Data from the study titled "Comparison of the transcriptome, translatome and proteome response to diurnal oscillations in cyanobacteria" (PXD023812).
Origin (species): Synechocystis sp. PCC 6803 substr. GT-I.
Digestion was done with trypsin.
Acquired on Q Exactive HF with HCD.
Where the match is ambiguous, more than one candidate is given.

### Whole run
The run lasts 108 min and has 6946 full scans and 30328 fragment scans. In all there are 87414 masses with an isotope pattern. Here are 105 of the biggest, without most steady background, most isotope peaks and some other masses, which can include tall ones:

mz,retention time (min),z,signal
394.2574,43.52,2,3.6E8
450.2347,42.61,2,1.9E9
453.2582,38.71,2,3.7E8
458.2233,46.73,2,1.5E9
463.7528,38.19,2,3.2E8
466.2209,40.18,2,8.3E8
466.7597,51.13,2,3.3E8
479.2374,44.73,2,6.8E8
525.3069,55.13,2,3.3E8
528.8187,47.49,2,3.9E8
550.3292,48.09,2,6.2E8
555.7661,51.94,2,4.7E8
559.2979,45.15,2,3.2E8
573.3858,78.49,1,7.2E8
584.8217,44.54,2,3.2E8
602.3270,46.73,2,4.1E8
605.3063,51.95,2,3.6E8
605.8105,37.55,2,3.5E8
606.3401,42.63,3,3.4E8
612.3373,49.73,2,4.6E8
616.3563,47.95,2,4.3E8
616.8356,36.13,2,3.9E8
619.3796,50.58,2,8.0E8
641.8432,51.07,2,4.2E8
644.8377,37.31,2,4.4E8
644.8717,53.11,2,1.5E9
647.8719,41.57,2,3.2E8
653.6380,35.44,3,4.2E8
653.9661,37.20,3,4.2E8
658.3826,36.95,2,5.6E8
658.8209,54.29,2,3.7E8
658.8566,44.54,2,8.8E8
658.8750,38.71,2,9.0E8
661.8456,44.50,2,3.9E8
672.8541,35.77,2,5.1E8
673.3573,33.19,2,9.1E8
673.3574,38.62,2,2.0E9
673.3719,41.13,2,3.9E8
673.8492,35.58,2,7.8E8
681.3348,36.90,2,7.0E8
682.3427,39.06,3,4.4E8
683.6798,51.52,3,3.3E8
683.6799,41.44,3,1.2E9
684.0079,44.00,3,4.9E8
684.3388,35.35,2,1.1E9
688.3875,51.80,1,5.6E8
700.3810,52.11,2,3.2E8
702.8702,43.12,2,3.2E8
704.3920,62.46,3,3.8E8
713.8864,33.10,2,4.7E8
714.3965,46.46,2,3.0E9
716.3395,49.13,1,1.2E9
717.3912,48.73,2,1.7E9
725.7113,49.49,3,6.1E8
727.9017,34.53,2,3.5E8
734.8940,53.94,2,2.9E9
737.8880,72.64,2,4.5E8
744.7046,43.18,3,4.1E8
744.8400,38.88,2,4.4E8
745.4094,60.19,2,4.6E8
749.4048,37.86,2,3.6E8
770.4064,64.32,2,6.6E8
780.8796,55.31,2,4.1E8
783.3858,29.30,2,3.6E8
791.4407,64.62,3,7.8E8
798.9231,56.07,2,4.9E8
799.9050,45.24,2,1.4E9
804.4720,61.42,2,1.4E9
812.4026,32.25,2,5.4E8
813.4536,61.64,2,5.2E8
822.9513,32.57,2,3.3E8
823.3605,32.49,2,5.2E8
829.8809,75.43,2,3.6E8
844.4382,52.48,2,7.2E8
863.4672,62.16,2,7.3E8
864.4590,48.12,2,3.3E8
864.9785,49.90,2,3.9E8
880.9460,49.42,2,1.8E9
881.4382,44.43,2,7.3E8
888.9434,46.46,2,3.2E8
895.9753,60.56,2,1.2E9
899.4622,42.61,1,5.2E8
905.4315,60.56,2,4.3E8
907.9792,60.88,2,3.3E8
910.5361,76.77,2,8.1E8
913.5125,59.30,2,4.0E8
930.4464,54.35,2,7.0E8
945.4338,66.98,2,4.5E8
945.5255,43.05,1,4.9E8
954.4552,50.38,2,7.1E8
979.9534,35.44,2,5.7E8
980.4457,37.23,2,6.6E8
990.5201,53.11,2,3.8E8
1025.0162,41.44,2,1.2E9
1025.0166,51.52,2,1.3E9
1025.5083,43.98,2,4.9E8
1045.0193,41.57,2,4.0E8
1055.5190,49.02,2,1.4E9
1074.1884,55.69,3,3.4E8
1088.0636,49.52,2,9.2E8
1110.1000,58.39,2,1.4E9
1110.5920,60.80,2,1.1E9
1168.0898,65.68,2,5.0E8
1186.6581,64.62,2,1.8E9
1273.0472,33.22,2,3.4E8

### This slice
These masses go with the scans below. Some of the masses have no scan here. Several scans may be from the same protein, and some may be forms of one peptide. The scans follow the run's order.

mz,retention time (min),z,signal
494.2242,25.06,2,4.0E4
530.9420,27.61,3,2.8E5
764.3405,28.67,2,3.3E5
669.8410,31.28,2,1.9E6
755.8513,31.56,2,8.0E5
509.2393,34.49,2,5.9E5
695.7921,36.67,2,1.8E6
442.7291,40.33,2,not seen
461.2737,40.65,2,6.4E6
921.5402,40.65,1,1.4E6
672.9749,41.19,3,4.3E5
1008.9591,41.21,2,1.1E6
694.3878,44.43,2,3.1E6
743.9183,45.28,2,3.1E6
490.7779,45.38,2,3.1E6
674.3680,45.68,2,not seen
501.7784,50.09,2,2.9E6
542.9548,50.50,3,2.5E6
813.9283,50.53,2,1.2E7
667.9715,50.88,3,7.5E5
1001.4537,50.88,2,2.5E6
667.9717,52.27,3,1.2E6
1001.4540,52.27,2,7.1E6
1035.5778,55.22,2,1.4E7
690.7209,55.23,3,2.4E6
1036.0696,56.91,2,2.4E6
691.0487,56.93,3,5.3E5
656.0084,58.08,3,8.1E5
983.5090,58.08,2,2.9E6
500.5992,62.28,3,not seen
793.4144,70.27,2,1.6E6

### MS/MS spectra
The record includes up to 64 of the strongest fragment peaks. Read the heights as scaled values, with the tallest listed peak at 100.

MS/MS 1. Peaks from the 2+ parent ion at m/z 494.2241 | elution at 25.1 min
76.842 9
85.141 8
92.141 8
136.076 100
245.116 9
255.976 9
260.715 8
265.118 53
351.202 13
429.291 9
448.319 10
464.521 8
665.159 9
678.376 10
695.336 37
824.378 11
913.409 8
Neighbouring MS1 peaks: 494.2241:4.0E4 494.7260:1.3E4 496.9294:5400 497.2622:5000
Annotated peaks: 351.20: y3 +FGK; 695.34: y7; 824.38: y8 +E; 265.12: a2; 136.08: imm. Y
Putative peptide: YEGATDFGK (confidence 0.80); else anything else (confidence 0.20)

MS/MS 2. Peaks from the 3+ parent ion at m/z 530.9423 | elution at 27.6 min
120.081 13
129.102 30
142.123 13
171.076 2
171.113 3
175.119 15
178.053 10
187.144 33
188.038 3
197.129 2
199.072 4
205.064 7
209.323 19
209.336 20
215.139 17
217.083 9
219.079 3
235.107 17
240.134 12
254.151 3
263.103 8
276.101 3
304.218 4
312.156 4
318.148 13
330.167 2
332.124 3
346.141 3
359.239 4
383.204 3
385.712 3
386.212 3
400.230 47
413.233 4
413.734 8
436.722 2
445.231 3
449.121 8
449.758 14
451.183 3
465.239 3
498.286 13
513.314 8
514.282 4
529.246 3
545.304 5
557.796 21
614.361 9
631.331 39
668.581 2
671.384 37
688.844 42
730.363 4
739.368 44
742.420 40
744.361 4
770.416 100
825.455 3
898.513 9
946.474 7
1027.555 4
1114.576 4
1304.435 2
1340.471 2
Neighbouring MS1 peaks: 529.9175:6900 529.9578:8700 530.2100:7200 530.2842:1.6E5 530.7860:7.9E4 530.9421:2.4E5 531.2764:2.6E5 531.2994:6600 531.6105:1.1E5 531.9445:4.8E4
Annotated peaks: 175.12: y1 +R; 359.24: y3 +AL; 545.30: y5 +GE; 770.42: y7 +PQ; 385.71: y7^2; 898.51: y8 +K; 449.76: y8^2; 1027.56: y9 +E; 514.28: y9^2; 1114.58: y10 +S; 557.80: y10^2; 631.33: y11^2 +F; 688.84: y12^2 +D; 739.37: y13^2 +T; 215.14: b2 +IT; 330.17: b3 +D; 730.36: y13-H2O^2; 197.13: b2-H2O; 312.16: b3-H2O; 187.14: a2; 199.07: TD-H2O internal; 217.08: TD internal; 235.11: FS internal; 263.10: DF internal; 451.18: TDFS internal; 120.08: imm. F
Putative peptide: ITDFSEKPQGEALR (confidence 0.99)
Likely interfering peptide: LGM[+15.9949]AGTIPGAR/2 at m/z 530.28, with 171.11: b2; 318.15: b3; 400.23: y4; 513.31: y5; 614.36: y6; 671.38: y7; 742.42: y8; 946.47: y10

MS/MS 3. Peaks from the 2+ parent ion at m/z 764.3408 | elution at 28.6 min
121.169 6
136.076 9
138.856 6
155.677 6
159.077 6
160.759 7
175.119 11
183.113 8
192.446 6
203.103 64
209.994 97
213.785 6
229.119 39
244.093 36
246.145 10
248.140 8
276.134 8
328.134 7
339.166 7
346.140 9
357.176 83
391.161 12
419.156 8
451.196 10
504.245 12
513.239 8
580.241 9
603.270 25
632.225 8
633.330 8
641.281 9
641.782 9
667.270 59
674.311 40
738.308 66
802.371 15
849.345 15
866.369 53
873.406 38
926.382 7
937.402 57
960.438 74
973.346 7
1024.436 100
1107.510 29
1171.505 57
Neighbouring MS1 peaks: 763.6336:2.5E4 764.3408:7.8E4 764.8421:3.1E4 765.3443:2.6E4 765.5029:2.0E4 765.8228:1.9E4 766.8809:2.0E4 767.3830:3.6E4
Annotated peaks: 175.12: y1 +R; 451.20: y3 +EM[+15.9949]; 580.24: y4 +E; 667.27: y5 +S; 738.31: y6 +A; 866.37: y7 +Q; 937.40: y8 +A; 1024.44: y9 +S; 1171.51: y10 +F; 229.12: b2 +LN[+0.9840]; 357.18: b3 +Q; 504.25: b4 +F; 603.27: y5-CH4SO; 674.31: y6-CH4SO; 802.37: y7-CH4SO; 849.35: y7-NH3; 873.41: y8-CH4SO; 960.44: y9-CH4SO; 1107.51: y10-CH4SO; 641.28: y11-H2O^2; 339.17: b3-H2O; 159.08: SA internal; 244.09: N[+0.9840]Q internal; 248.14: QF-CO internal; 276.13: QF internal; 391.16: N[+0.9840]QF internal; 641.78: y11-H2O^2 iso1
Putative peptide: LN[+0.9840]QFSAQASEEM[+15.9949]R (confidence 0.98)

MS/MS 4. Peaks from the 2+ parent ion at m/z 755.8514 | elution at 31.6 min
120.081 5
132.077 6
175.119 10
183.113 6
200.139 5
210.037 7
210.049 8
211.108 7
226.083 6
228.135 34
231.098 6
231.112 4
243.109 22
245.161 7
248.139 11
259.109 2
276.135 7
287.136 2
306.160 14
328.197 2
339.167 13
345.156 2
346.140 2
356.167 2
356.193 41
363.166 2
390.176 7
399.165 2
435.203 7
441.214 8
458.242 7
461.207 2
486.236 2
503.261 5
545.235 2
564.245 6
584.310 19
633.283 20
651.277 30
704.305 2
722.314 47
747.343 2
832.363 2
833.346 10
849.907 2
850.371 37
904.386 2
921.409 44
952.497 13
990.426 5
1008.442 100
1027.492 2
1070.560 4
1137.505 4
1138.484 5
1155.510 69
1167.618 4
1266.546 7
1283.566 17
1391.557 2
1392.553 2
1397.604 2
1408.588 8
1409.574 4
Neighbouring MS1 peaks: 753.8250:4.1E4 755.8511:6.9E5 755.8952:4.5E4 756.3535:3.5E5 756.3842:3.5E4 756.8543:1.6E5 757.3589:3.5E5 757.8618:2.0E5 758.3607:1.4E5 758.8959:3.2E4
Annotated peaks: 175.12: y1 +R; 306.16: y2 +M; 435.20: y3 +E; 564.25: y4 +E; 651.28: y5 +S; 722.31: y6 +A; 850.37: y7 +Q; 921.41: y8 +A; 461.21: y8^2; 1008.44: y9 +S; 1155.51: y10 +F; 1283.57: y11 +Q; 1397.60: y12 +N; 228.14: b2 +LN; 356.19: b3 +Q; 503.26: b4 +F; 704.31: y6-H2O; 832.36: y7-H2O; 833.35: y7-NH3; 904.39: y8-NH3; 990.43: y9-H2O; 1137.51: y10-H2O; 1138.48: y10-NH3; 1266.55: y11-NH3; 633.28: y11-H2O^2; 211.11: b2-NH3; 339.17: b3-NH3; 486.24: b4-NH3; 200.14: a2; 328.20: a3; 747.34: parent-NH3^2; 243.11: NQ internal; 248.14: QF-CO internal; 276.14: QF internal; 287.14: SAQ internal; 345.16: QFS-H2O internal; 363.17: QFS internal; 390.18: NQF internal; 120.08: imm. F
Putative peptide: LNQFSAQASEEMR (confidence 0.99)

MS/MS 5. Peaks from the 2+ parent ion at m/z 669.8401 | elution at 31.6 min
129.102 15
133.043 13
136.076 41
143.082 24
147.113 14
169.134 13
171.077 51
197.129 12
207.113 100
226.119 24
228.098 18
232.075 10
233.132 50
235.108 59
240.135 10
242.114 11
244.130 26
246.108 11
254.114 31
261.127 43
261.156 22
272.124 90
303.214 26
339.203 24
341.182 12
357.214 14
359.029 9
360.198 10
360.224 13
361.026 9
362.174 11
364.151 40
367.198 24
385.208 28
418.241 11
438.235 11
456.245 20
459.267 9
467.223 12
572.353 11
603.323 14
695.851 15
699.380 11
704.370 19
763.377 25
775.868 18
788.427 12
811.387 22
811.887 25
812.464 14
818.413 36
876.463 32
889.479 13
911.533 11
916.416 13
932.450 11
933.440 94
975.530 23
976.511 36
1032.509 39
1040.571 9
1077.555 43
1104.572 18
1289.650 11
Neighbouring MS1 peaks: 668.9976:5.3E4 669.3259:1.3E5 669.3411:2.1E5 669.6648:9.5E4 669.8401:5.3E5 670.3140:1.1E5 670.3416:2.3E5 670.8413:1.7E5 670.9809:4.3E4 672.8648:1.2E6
Annotated peaks: 147.11: y1 +K; 261.16: y2 +N; 360.22: y3 +V; 763.38: y6 +M[+15.9949]QQ; 876.46: y7 +L; 975.53: y8 +V; 1104.57: y9 +E; 235.11: b2 +AY; 364.15: b3 +E; 129.10: y1-H2O; 244.13: y2-NH3; 699.38: y6-CH4SO; 812.46: y7-CH4SO; 911.53: y8-CH4SO; 1040.57: y9-CH4SO; 207.11: a2; 136.08: imm. Y
Putative peptide: AYEVLM[+15.9949]QQVNK (confidence 0.99)
Likely interfering peptide: M[+15.9949]LTSTTDIVQGR/2 at m/z 669.34, with 261.13: b2; 360.20: y3; 362.17: b3; 459.27: y4; 572.35: y5; 788.43: y7; 889.48: y8; 976.51: y9; 1077.56: y10

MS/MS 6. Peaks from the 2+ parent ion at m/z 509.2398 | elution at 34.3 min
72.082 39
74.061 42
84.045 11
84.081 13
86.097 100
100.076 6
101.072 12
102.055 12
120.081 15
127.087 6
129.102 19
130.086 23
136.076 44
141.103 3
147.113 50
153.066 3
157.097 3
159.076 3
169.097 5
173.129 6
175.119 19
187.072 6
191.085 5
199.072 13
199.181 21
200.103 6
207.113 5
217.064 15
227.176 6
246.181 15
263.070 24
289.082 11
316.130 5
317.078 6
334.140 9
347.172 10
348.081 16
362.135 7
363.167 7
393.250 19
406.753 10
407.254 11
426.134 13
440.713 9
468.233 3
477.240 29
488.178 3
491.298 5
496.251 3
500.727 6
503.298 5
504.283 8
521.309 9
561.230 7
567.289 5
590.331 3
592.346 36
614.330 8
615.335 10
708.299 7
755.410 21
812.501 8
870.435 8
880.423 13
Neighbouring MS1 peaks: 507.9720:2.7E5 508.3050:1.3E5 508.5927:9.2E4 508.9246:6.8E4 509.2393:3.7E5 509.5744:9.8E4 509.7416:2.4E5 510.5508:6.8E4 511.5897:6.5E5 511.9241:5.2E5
Annotated peaks: 147.11: y1 +K; 246.18: y2 +V; 393.25: y3 +F; 521.31: y4 +Q; 592.35: y5 +A; 755.41: y6 +Y; 870.44: y7 +D; 263.07: b2 +M[+15.9949]D; 426.13: b3 +Y; 129.10: y1-H2O; 130.09: y1-NH3; 503.30: y4-H2O; 504.28: y4-NH3; 199.07: b2-CH4SO; 362.14: b3-CH4SO; 561.23: b5-CH4SO; 708.30: b6-CH4SO; 477.24: parent-CH4SO^2; 500.73: parent-NH3^2; 347.17: AQF internal; 363.17: YAQ internal; 72.08: imm. V; 84.05: imm. Q-NH3; 84.08: imm. K-NH3; 101.07: imm. Q; 120.08: imm. F; 136.08: imm. Y
Putative peptide: M[+15.9949]DYAQFVK (confidence 0.99)

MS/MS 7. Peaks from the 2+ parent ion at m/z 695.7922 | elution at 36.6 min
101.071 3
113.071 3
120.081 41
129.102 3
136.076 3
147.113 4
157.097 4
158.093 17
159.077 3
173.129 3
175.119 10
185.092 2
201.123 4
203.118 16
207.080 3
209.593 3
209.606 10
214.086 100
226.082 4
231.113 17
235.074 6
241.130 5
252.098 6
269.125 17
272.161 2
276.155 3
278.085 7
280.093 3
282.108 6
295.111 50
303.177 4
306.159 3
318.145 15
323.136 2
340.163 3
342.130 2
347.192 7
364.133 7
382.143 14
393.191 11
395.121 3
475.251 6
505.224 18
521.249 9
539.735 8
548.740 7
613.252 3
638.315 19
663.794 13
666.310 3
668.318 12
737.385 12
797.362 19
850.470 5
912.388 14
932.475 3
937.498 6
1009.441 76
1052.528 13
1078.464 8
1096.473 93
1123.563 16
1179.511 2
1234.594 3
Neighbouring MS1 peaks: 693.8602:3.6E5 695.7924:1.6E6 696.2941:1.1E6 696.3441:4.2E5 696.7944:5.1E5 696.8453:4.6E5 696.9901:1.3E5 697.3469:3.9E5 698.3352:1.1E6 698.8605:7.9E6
Annotated peaks: 175.12: y1 +R; 306.16: y2 +M; 393.19: y3 +S; 521.25: y4 +Q; 668.32: y5 +F; 797.36: y6 +E; 912.39: y7 +D; 1009.44: y8 +P; 505.22: y8^2; 1096.47: y9 +S; 548.74: y9^2; 295.11: b2 +FM[+15.9949]; 382.14: b3 +S; 158.09: y1-NH3; 1078.46: y9-H2O; 539.74: y9-H2O^2; 1179.51: y10-CH4SO; 613.25: y10-H2O^2; 231.11: b2-CH4SO; 318.15: b3-CH4SO; 364.13: b3-H2O; 663.79: parent-CH4SO^2; 157.10: SP-CO internal; 185.09: SP internal; 207.08: M[+15.9949]S-CO internal; 235.07: M[+15.9949]S internal; 342.13: PDE internal; 101.07: imm. Q; 120.08: imm. F
Putative peptide: FM[+15.9949]SPDEFQSMR (confidence 0.99)

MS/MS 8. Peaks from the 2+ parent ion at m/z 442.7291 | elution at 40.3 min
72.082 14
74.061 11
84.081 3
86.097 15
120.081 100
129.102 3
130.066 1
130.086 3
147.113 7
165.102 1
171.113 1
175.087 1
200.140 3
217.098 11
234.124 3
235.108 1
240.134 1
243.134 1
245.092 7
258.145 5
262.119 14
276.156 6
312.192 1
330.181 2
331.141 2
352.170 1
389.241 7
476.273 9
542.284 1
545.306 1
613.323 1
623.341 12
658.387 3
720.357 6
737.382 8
Annotated peaks: 147.11: y1 +K; 276.16: y2 +E; 389.24: y3 +L; 476.27: y4 +S; 623.34: y5 +F; 737.38: y6 +N; 262.12: b2 +FN; 129.10: y1-H2O; 130.09: y1-NH3; 258.15: y2-H2O; 720.36: y6-NH3; 245.09: b2-NH3; 234.12: a2; 217.10: FS-H2O internal; 235.11: FS internal; 243.13: LE internal; 84.08: imm. K-NH3; 86.10: imm. L/I; 120.08: imm. F
Putative peptide: FNFSLEK (confidence 0.99)

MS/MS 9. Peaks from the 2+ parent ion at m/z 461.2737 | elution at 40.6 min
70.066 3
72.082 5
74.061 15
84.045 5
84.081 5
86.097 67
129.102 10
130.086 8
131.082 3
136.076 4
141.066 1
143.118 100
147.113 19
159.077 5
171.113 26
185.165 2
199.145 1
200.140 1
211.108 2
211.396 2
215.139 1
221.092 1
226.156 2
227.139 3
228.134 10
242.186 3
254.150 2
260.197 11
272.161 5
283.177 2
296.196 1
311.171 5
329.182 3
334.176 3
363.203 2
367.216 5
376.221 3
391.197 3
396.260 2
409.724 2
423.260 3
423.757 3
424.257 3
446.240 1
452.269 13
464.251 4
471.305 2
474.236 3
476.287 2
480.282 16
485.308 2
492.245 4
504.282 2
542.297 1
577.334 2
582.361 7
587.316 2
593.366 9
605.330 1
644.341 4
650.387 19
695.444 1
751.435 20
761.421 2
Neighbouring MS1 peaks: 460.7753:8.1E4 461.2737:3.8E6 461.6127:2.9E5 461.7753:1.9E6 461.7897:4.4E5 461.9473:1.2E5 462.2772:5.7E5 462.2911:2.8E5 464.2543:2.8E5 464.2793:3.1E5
Annotated peaks: 147.11: y1 +K; 260.20: y2 +L; 423.26: y3 +Y; 480.28: y4 +G; 593.37: y5 +L; 650.39: y6 +G; 751.44: y7 +T; 376.22: y7^2; 171.11: b2 +GL; 272.16: b3 +T; 329.18: b4 +G; 129.10: y1-H2O; 130.09: y1-NH3; 242.19: y2-H2O; 367.22: y7-H2O^2; 423.76: y8-H2O^2; 254.15: b3-H2O; 311.17: b4-H2O; 424.26: b5-H2O; 644.34: b7-H2O; 143.12: a2; 452.27: parent-H2O^2; 131.08: TG-CO internal; 141.07: TG-H2O internal; 159.08: TG internal; 215.14: LT internal; 221.09: GY internal; 228.13: GLG internal; 334.18: LGY internal; 391.20: GLGY internal; 74.06: imm. T; 84.08: imm. K-NH3; 86.10: imm. L/I; 136.08: imm. Y
Putative peptide: GLTGLGYLK (confidence 0.99)

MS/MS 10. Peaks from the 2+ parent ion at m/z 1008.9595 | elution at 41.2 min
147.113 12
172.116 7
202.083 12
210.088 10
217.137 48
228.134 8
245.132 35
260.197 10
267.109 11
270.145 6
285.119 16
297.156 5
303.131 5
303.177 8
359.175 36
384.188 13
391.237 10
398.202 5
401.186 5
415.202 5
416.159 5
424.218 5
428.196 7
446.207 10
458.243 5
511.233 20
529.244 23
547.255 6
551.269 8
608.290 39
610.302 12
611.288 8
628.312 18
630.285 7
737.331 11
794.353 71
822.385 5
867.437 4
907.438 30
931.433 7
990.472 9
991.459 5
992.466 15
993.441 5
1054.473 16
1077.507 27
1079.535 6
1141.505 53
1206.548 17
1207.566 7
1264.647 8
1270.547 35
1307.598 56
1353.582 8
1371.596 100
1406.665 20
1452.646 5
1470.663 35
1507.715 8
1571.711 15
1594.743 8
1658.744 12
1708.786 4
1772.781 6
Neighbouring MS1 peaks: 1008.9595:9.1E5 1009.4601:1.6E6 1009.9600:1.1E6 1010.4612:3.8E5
Annotated peaks: 147.11: y1 +K; 260.20: y2 +I; 391.24: y3 +M; 551.27: y4 +C[+57.0215]; 608.29: y5 +G; 737.33: y6 +E; 794.35: y7 +G; 907.44: y8 +I; 1054.47: y9 +M[+15.9949]; 1141.51: y10 +S; 1270.55: y11 +E; 1371.60: y12 +T; 1470.66: y13 +V; 1571.71: y14 +T; 1658.74: y15 +S; 1772.78: y16 +N; 245.13: b2 +ML; 359.18: b3 +N; 446.21: b4 +S; 547.26: b5 +T; 990.47: y9-CH4SO; 1077.51: y10-CH4SO; 1307.60: y12-CH4SO; 1353.58: y12-H2O; 1406.67: y13-CH4SO; 1452.65: y13-H2O; 1507.72: y14-CH4SO; 1594.74: y15-CH4SO; 1708.79: y16-CH4SO; 428.20: b4-H2O; 529.24: b5-H2O; 628.31: b6-H2O; 1206.55: b11-NH3; 217.14: a2; 202.08: NS internal; 228.13: LN internal; 285.12: NST-H2O internal; 303.13: NST internal
Putative peptide: MLNSTVTESM[+15.9949]IGEGC[+57.0215]MIK (confidence 0.99)

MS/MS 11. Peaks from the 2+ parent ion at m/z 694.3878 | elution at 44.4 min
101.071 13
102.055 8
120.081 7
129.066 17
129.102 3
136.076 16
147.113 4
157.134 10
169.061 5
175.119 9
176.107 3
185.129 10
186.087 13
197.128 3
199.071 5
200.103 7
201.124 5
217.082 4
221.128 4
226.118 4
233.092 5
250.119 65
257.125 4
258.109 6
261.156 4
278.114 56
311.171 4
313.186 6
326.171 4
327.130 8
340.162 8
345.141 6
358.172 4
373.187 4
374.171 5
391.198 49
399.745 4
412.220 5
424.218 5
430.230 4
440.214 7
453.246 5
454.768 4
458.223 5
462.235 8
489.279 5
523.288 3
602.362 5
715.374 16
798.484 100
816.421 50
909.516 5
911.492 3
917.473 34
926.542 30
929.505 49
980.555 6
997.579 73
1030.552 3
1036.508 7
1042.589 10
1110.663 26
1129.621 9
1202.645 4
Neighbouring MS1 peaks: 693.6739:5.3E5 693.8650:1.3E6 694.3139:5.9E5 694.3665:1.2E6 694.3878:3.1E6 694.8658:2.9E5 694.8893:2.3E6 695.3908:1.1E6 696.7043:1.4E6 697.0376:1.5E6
Annotated peaks: 175.12: y1 +R; 489.28: y4 +NLS; 602.36: y5 +L; 798.48: y7 +PV; 399.75: y7^2; 926.54: y8 +Q; 997.58: y9 +A; 1110.66: y10 +I; 278.11: b2 +NY; 391.20: b3 +I; 462.24: b4 +A; 909.52: y8-NH3; 454.77: y8-H2O^2; 980.56: y9-NH3; 373.19: b3-H2O; 374.17: b3-NH3; 250.12: a2; 157.13: IA-CO internal; 185.13: IA internal; 197.13: PV internal; 200.10: AQ internal; 201.12: LS internal; 226.12: QP internal; 313.19: IAQ internal; 101.07: imm. Q; 136.08: imm. Y
Putative peptide: NYIAQPVLNLSR (confidence 0.99)

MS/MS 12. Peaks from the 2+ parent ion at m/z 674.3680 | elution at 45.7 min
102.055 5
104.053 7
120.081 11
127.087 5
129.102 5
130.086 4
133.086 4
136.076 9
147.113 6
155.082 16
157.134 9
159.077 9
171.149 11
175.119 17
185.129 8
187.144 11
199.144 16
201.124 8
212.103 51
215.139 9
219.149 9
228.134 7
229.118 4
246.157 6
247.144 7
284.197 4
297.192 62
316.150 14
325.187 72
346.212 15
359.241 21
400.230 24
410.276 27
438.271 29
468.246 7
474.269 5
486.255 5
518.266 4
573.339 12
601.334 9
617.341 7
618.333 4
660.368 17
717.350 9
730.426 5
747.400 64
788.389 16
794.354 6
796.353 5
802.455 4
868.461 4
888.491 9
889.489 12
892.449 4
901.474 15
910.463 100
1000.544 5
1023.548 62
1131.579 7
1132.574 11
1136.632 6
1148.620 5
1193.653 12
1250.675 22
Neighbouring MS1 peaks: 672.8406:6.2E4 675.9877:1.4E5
Annotated peaks: 175.12: y1 +R; 246.16: y2 +A; 359.24: y3 +I; 474.27: y4 +D; 573.34: y5 +V; 660.37: y6 +S; 747.40: y7 +S; 910.46: y8 +Y; 1023.55: y9 +L; 1136.63: y10 +L; 1193.65: y11 +G; 1250.68: y12 +G; 155.08: b2 +PG; 212.10: b3 +G; 325.19: b4 +L; 438.27: b5 +L; 601.33: b6 +Y; 892.45: y8-H2O; 127.09: a2; 297.19: a4; 410.28: a5; 157.13: IA-CO internal; 185.13: IA internal; 201.12: DI-CO internal; 228.13: GGL internal; 229.12: DI internal; 284.20: GLL internal; 136.08: imm. Y
Putative peptide: PGGLLYSSVDIAR (confidence 0.99)

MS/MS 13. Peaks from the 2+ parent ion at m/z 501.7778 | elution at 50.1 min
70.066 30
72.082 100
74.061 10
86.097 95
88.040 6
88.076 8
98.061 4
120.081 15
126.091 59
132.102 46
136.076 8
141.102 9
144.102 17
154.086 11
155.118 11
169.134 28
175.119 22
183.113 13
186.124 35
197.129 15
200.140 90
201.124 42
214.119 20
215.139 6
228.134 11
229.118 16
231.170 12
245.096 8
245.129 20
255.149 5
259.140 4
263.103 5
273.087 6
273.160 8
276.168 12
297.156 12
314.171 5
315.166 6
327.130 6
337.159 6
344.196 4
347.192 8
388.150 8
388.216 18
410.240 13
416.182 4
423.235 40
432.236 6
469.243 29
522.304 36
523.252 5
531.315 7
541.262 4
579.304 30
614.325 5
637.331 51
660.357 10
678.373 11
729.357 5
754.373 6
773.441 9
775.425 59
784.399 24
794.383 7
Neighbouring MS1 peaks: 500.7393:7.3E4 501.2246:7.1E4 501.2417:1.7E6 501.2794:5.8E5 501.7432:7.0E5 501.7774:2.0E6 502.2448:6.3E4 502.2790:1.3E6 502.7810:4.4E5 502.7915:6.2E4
Annotated peaks: 132.10: y1 +I; 231.17: y2 +V; 214.12: b2 +NV; 315.17: b3 +T; 297.16: b3-H2O; 410.24: b4-H2O; 754.37: b8-H2O; 186.12: a2; 72.08: imm. V; 74.06: imm. T; 86.10: imm. L/I; 88.04: imm. D
Putative peptide: NVTIADGTVI (confidence 0.99)

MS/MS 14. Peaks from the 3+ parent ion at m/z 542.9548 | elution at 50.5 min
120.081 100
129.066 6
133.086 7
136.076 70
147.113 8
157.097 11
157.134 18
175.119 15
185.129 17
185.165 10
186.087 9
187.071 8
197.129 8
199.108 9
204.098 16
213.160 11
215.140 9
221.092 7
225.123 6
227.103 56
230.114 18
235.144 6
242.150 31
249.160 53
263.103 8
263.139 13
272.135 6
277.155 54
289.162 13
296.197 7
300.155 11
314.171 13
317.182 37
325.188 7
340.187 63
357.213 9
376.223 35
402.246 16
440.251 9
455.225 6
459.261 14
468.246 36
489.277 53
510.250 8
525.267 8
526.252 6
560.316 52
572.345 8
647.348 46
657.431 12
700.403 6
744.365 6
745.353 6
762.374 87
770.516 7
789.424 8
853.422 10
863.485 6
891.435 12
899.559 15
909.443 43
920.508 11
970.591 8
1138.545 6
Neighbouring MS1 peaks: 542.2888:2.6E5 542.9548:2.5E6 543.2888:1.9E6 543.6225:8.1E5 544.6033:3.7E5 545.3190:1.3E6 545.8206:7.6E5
Annotated peaks: 175.12: y1 +R; 289.16: y2 +N; 402.25: y3 +L; 489.28: y4 +S; 560.32: y5 +A; 647.35: y6 +S; 762.37: y7 +N[+0.9840]; 909.44: y8 +F; 455.23: y8^2; 1138.55: y10 +TQ; 277.16: b2 +IY; 376.22: b3 +V; 272.14: y2-NH3; 744.37: y7-H2O; 745.35: y7-NH3; 891.44: y8-H2O; 510.25: y9-H2O^2; 572.35: b5-H2O; 700.40: b6-H2O; 249.16: a2; 185.17: VL-CO internal; 197.13: LT-H2O internal; 213.16: VL internal; 215.14: LT internal; 230.11: TQ internal; 235.14: YV-CO internal; 263.10: FN[+0.9840] internal; 263.14: YV internal; 120.08: imm. F; 136.08: imm. Y
Putative peptide: IYVLTQFN[+0.9840]SASLNR (confidence 0.99)

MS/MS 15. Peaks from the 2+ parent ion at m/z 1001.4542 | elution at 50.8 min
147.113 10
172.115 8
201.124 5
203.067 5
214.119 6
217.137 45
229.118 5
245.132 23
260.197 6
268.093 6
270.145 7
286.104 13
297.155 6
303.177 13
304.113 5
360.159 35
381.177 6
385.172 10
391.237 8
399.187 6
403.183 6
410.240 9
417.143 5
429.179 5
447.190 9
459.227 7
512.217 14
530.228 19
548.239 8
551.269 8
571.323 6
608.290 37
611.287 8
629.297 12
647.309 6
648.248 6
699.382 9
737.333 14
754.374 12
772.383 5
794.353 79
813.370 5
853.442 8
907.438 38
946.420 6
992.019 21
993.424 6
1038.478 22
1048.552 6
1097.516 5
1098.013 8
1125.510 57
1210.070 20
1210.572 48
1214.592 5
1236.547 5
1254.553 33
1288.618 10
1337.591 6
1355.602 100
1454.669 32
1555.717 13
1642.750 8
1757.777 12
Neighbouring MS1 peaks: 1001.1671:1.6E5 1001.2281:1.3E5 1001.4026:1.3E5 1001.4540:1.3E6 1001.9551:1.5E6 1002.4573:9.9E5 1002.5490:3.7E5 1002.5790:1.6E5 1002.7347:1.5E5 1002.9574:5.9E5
Against scan 10, the neutral mass is about 15.01 Da lighter. Recurring here: that scan's y1, y2, y3, y4, y5, y6, y7 and y8. Moved by the same mass: scan 10's y16 to 1757.78.
Annotated peaks: 147.11: y1 +K; 260.20: y2 +I; 391.24: y3 +M; 551.27: y4 +C[+57.0215]; 608.29: y5 +G; 737.33: y6 +E; 794.35: y7 +G; 907.44: y8 +I; 1038.48: y9 +M; 1125.51: y10 +S; 1254.55: y11 +E; 1355.60: y12 +T; 1454.67: y13 +V; 1555.72: y14 +T; 1642.75: y15 +S; 1757.78: y16 +N[+0.9840]; 245.13: b2 +ML; 360.16: b3 +N[+0.9840]; 447.19: b4 +S; 548.24: b5 +T; 647.31: b6 +V; 1236.55: y11-H2O; 1337.59: y12-H2O; 813.37: y15-NH3^2; 429.18: b4-H2O; 530.23: b5-H2O; 629.30: b6-H2O; 946.42: b9-H2O; 217.14: a2; 201.12: TV internal; 203.07: N[+0.9840]S internal; 229.12: LN[+0.9840] internal; 286.10: N[+0.9840]ST-H2O internal; 304.11: N[+0.9840]ST internal; 403.18: N[+0.9840]STV internal
Putative peptide: MLN[+0.9840]STVTESMIGEGC[+57.0215]MIK (confidence 0.99)

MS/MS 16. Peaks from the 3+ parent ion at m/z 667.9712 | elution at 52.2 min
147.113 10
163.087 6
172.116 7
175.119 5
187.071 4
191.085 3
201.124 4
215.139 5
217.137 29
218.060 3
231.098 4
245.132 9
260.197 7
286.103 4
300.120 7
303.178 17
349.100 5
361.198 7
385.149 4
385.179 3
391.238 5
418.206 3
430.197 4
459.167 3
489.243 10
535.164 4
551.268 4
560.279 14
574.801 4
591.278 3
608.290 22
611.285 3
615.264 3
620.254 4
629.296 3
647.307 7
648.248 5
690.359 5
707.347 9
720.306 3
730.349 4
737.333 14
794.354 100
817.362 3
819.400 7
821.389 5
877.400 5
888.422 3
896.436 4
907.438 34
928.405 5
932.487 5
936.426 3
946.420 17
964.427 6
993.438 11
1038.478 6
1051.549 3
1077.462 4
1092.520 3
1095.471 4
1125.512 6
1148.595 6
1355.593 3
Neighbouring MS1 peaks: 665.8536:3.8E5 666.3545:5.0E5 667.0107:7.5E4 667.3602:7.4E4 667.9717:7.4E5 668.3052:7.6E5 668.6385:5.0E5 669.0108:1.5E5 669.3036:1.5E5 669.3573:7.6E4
Same neutral mass as scan 15, at another charge. Recurring here: that scan's y4, y5, y6, y7, y8, y9, y10 and y12.
Annotated peaks: 147.11: y1 +K; 260.20: y2 +I; 391.24: y3 +M; 551.27: y4 +C[+57.0215]; 608.29: y5 +G; 737.33: y6 +E; 794.35: y7 +G; 907.44: y8 +I; 1038.48: y9 +M; 1125.51: y10 +S; 1355.59: y12 +TE; 245.13: b2 +ML; 647.31: b6; 877.40: b8 +TE; 964.43: b9 +S; 1095.47: b10 +M; 720.31: y6-NH3; 629.30: b6-H2O; 730.35: b7-H2O; 946.42: b9-H2O; 1077.46: b10-H2O; 217.14: a2; 187.07: GE internal; 201.12: TV internal; 218.06: GC[+57.0215] internal; 231.10: TE internal; 349.10: GC[+57.0215]M internal
Putative peptide: MLN[+0.9840]STVTESMIGEGC[+57.0215]MIK (confidence 0.95)

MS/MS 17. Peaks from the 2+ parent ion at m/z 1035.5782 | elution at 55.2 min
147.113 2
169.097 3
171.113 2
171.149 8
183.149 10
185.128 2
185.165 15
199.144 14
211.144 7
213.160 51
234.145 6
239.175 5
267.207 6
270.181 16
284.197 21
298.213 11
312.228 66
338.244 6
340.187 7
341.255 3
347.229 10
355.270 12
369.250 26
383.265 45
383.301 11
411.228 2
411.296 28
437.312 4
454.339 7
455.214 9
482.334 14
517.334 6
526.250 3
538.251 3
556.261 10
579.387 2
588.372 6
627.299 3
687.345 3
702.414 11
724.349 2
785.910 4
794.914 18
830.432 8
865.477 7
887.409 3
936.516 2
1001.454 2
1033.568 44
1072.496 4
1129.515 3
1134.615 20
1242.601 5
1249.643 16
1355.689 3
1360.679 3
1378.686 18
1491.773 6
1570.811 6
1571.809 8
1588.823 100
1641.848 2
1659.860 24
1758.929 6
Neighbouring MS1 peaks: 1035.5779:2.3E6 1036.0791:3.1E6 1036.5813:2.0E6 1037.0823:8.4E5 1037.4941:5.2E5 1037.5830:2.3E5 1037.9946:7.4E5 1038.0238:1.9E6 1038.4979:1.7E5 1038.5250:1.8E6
Annotated peaks: 147.11: y1 +K; 234.15: y2 +S; 347.23: y3 +L; 517.33: y5 +GI; 588.37: y6 +A; 702.41: y7 +N; 865.48: y8 +Y; 936.52: y9 +A; 1033.57: y10 +P; 1134.62: y11 +T; 1249.64: y12 +D; 1378.69: y13 +E; 1491.77: y14 +I; 1588.82: y15 +P; 794.91: y15^2; 1659.86: y16 +A; 830.43: y16^2; 1758.93: y17 +V; 213.16: b2 +IV; 312.23: b3 +V; 411.30: b4 +V; 482.33: b5 +A; 579.39: b6 +P; 1360.68: y13-H2O; 1570.81: y15-H2O; 1571.81: y15-NH3; 785.91: y15-H2O^2; 1641.85: y16-H2O; 185.17: a2; 383.30: a4; 454.34: a5; 169.10: AP internal; 171.11: VA internal; 171.15: VV-CO internal; 183.15: PI-CO internal; 199.14: VV internal; 211.14: PI internal; 270.18: VVA internal; 284.20: GIL internal; 298.21: VVV internal; 340.19: PIE internal; 369.25: VVVA internal; 455.21: PIED internal; 556.26: PIEDT internal
Putative peptide: IVVVAPIEDTPAYNAGILSK (confidence 0.99)

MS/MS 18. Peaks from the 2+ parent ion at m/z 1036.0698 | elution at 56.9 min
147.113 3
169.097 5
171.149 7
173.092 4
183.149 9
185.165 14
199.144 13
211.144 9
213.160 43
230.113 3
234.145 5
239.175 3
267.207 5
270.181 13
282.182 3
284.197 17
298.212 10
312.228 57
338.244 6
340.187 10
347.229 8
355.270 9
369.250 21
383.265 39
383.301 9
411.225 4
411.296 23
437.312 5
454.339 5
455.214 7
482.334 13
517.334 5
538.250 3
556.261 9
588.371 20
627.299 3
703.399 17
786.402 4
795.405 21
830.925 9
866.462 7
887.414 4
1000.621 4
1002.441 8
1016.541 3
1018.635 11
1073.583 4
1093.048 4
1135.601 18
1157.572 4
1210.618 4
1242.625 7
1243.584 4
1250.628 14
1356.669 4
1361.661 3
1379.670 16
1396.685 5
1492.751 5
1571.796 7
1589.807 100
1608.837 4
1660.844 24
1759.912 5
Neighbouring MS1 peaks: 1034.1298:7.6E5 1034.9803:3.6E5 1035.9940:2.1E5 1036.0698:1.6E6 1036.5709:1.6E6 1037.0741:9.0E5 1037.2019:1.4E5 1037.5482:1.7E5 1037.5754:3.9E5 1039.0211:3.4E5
Against scan 17, the neutral mass is about 0.98 Da heavier. Recurring here: that scan's b3, b4, b5, y1, y2, y3, y5 and y6. Shifted by that mass: scan 17's y7 to 703.40, y8 to 866.46, y11 to 1135.60, y12 to 1250.63, y13 to 1379.67.
Annotated peaks: 147.11: y1 +K; 234.15: y2 +S; 347.23: y3 +L; 517.33: y5 +GI; 588.37: y6 +A; 703.40: y7 +N[+0.9840]; 866.46: y8 +Y; 1135.60: y11 +TPA; 1250.63: y12 +D; 1379.67: y13 +E; 1492.75: y14 +I; 1589.81: y15 +P; 795.41: y15^2; 1660.84: y16 +A; 830.93: y16^2; 1759.91: y17 +V; 213.16: b2 +IV; 312.23: b3 +V; 411.30: b4 +V; 482.33: b5 +A; 1016.54: y10-H2O; 1361.66: y13-H2O; 1571.80: y15-H2O; 786.40: y15-H2O^2; 185.17: a2; 383.30: a4; 454.34: a5; 169.10: AP internal; 171.15: VV-CO internal; 183.15: PI-CO internal; 199.14: VV internal; 211.14: PI internal; 270.18: VVA internal; 282.18: API internal; 284.20: GIL internal; 298.21: VVV internal; 340.19: PIE internal; 369.25: VVVA internal; 411.23: APIE internal; 455.21: PIED internal; 556.26: PIEDT internal
Putative peptide: IVVVAPIEDTPAYN[+0.9840]AGILSK (confidence 0.99)

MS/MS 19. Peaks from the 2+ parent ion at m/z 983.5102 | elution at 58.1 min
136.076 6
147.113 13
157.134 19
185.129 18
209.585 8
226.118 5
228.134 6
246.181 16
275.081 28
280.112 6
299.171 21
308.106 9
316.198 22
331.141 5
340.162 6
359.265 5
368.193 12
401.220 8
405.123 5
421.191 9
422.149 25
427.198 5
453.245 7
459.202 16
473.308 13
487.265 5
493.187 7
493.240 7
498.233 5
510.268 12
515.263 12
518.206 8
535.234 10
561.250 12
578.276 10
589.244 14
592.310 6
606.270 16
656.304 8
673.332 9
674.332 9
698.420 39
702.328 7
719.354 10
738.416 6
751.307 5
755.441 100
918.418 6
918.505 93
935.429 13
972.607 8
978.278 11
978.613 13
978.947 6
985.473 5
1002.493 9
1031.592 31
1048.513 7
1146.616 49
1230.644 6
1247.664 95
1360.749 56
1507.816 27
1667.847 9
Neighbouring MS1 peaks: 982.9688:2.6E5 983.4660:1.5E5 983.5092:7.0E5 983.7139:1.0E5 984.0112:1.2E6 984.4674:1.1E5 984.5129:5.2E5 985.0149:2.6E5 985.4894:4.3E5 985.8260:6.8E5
Annotated peaks: 147.11: y1 +K; 246.18: y2 +V; 359.27: y3 +I; 473.31: y4 +N; 698.42: y6 +PQ; 755.44: y7 +G; 918.51: y8 +Y; 1031.59: y9 +I; 1146.62: y10 +D; 1247.66: y11 +T; 1360.75: y12 +L; 1507.82: y13 +F; 1667.85: y14 +C[+57.0215]; 185.13: b2 +AL; 299.17: b3 +N; 459.20: b4 +C[+57.0215]; 606.27: b5 +F; 719.35: b6 +L; 935.43: b8 +TD; 1048.51: b9 +I; 738.42: y7-NH3; 1230.64: y11-NH3; 589.24: b5-NH3; 702.33: b6-NH3; 157.13: a2; 578.28: a5; 226.12: PQ internal; 228.13: LN internal; 275.08: NC[+57.0215] internal; 280.11: C[+57.0215]F-CO internal; 308.11: C[+57.0215]F internal; 340.16: PQN internal; 421.19: C[+57.0215]FL internal; 422.15: NC[+57.0215]F internal; 453.25: PQNI internal; 535.23: LNC[+57.0215]F internal; 136.08: imm. Y
Putative peptide: ALNC[+57.0215]FLTDIYGPQNIVK (confidence 0.99)

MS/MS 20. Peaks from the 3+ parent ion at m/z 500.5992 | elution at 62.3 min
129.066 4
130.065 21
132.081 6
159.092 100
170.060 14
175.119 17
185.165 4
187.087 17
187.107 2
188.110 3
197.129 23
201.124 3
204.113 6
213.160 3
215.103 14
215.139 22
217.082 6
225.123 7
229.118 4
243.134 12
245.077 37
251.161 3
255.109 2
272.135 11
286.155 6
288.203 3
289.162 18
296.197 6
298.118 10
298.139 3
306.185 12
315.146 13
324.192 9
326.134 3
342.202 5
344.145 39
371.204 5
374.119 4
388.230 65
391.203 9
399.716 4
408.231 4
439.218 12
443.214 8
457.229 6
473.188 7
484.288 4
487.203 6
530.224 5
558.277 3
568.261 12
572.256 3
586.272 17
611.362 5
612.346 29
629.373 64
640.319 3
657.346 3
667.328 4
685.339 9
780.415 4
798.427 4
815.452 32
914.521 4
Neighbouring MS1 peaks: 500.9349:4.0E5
Annotated peaks: 175.12: y1 +R; 289.16: y2 +N; 388.23: y3 +V; 251.16: y4^2 +I; 629.37: y5 +Q; 815.45: y6 +W; 408.23: y6^2; 914.52: y7 +V; 243.13: b2 +EL; 342.20: b3 +V; 457.23: b4 +D; 586.27: b5 +E; 685.34: b6 +V; 272.14: y2-NH3; 371.20: y3-NH3; 484.29: y4-NH3; 612.35: y5-NH3; 798.43: y6-NH3; 399.72: y6-NH3^2; 225.12: b2-H2O; 324.19: b3-H2O; 439.22: b4-H2O; 568.26: b5-H2O; 667.33: b6-H2O; 215.14: a2; 558.28: a5; 657.35: a6; 185.17: LV-CO internal; 187.11: VD-CO internal; 201.12: EV-CO internal; 213.16: LV internal; 215.10: VD internal; 217.08: DE-CO internal; 229.12: EV internal; 245.08: DE internal; 286.16: VW internal; 315.15: WQ internal; 326.13: VDE-H2O internal; 344.15: VDE internal; 443.21: VDEV internal; 530.22: DEVW internal; 159.09: imm. W
Putative peptide: ELVDEVWQIVNR (confidence 0.99)

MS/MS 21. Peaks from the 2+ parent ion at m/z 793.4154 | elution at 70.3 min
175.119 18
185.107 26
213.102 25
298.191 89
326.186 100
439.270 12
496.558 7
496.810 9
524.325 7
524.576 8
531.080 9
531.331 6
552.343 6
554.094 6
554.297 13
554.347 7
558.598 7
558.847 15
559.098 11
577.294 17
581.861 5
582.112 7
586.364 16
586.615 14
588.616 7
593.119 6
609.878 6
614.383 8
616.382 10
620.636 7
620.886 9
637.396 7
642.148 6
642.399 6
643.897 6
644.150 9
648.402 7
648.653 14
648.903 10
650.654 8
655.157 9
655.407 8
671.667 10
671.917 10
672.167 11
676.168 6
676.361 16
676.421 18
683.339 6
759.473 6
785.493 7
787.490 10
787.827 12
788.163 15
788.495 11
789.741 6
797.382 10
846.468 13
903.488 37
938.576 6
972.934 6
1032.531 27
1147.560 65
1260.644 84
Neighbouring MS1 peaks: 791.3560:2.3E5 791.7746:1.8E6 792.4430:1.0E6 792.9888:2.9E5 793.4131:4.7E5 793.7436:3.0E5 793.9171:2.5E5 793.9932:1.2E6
Annotated peaks: 175.12: y1 +R; 577.29: y5; 676.36: y6 +V; 846.47: y8 +GI; 903.49: y9 +G; 1032.53: y10 +E; 1147.56: y11 +D; 1260.64: y12 +L; 326.19: b2 +[+26.0157]-IW; 439.27: b3 +L; 554.30: b4 +D; 683.34: b5 +E; 797.38: b7 +GG; 298.19: a2
Putative peptide: [+26.0157]-IWLDEGGIVSTVDR (confidence 0.85); else anything else (confidence 0.15)

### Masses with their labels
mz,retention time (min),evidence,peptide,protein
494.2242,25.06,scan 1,YEGATDFGK (uncertain),"glgC, if the peptide is right"
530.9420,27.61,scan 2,ITDFSEKPQGEALR,glgC
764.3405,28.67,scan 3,LN[+0.9840]QFSAQASEEM[+15.9949]R,prc
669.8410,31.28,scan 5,AYEVLM[+15.9949]QQVNK,prc
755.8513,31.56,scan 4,LNQFSAQASEEMR,prc
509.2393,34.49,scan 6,M[+15.9949]DYAQFVK,glgC
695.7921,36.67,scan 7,FM[+15.9949]SPDEFQSMR,prc
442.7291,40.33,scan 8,FNFSLEK,Slr1732 protein (P73716)
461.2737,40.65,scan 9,GLTGLGYLK,Slr0635 protein (Q55712)
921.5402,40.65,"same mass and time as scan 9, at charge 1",GLTGLGYLK,Slr0635 protein (Q55712)
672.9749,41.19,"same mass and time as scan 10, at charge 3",MLNSTVTESM[+15.9949]IGEGC[+57.0215]MIK,glgC
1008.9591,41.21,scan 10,MLNSTVTESM[+15.9949]IGEGC[+57.0215]MIK,glgC
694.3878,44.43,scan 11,NYIAQPVLNLSR,sll0335
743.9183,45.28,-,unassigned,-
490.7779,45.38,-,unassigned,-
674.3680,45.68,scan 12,PGGLLYSSVDIAR,prc
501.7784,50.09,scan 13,NVTIADGTVI,glgC
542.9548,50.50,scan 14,IYVLTQFN[+0.9840]SASLNR,glgC
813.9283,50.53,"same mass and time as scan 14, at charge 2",IYVLTQFN[+0.9840]SASLNR,glgC
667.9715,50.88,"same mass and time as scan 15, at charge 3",MLN[+0.9840]STVTESMIGEGC[+57.0215]MIK,glgC
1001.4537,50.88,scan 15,MLN[+0.9840]STVTESMIGEGC[+57.0215]MIK,glgC
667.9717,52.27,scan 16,MLN[+0.9840]STVTESMIGEGC[+57.0215]MIK,glgC
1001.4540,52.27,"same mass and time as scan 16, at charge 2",MLN[+0.9840]STVTESMIGEGC[+57.0215]MIK,glgC
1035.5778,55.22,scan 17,IVVVAPIEDTPAYNAGILSK,prc
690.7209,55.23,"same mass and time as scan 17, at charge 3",IVVVAPIEDTPAYNAGILSK,prc
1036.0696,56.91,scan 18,IVVVAPIEDTPAYN[+0.9840]AGILSK,prc
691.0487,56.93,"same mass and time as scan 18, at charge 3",IVVVAPIEDTPAYN[+0.9840]AGILSK,prc
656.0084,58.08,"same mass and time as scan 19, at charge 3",ALNC[+57.0215]FLTDIYGPQNIVK,sll0335
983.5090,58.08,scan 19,ALNC[+57.0215]FLTDIYGPQNIVK,sll0335
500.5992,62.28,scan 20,ELVDEVWQIVNR,prc
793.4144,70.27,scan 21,[+26.0157]-IWLDEGGIVSTVDR,prc

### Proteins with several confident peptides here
- Scans 2, 6, 10, 13, 14, 15 and 16: 5 peptides of Glucose-1-phosphate adenylyltransferase (glgC, P52415). These scans cover residues 63-76, 140-147, 182-195, 311-328 and 430-439 of its 439 residues. Scan 1 may belong here too.
- Scans 3, 4, 5, 7, 12, 17, 18, 20 and 21: 7 peptides of Carboxyl-terminal-processing protease (prc, P73458). These scans cover residues 42-53, 101-111, 134-153, 226-238, 260-286 and 409-419 of its 423 residues.
- Scans 11 and 19: 2 peptides of Uncharacterized protein sll0335 (sll0335, Q55587). These scans cover residues 99-115 and 405-416 of its 481 residues.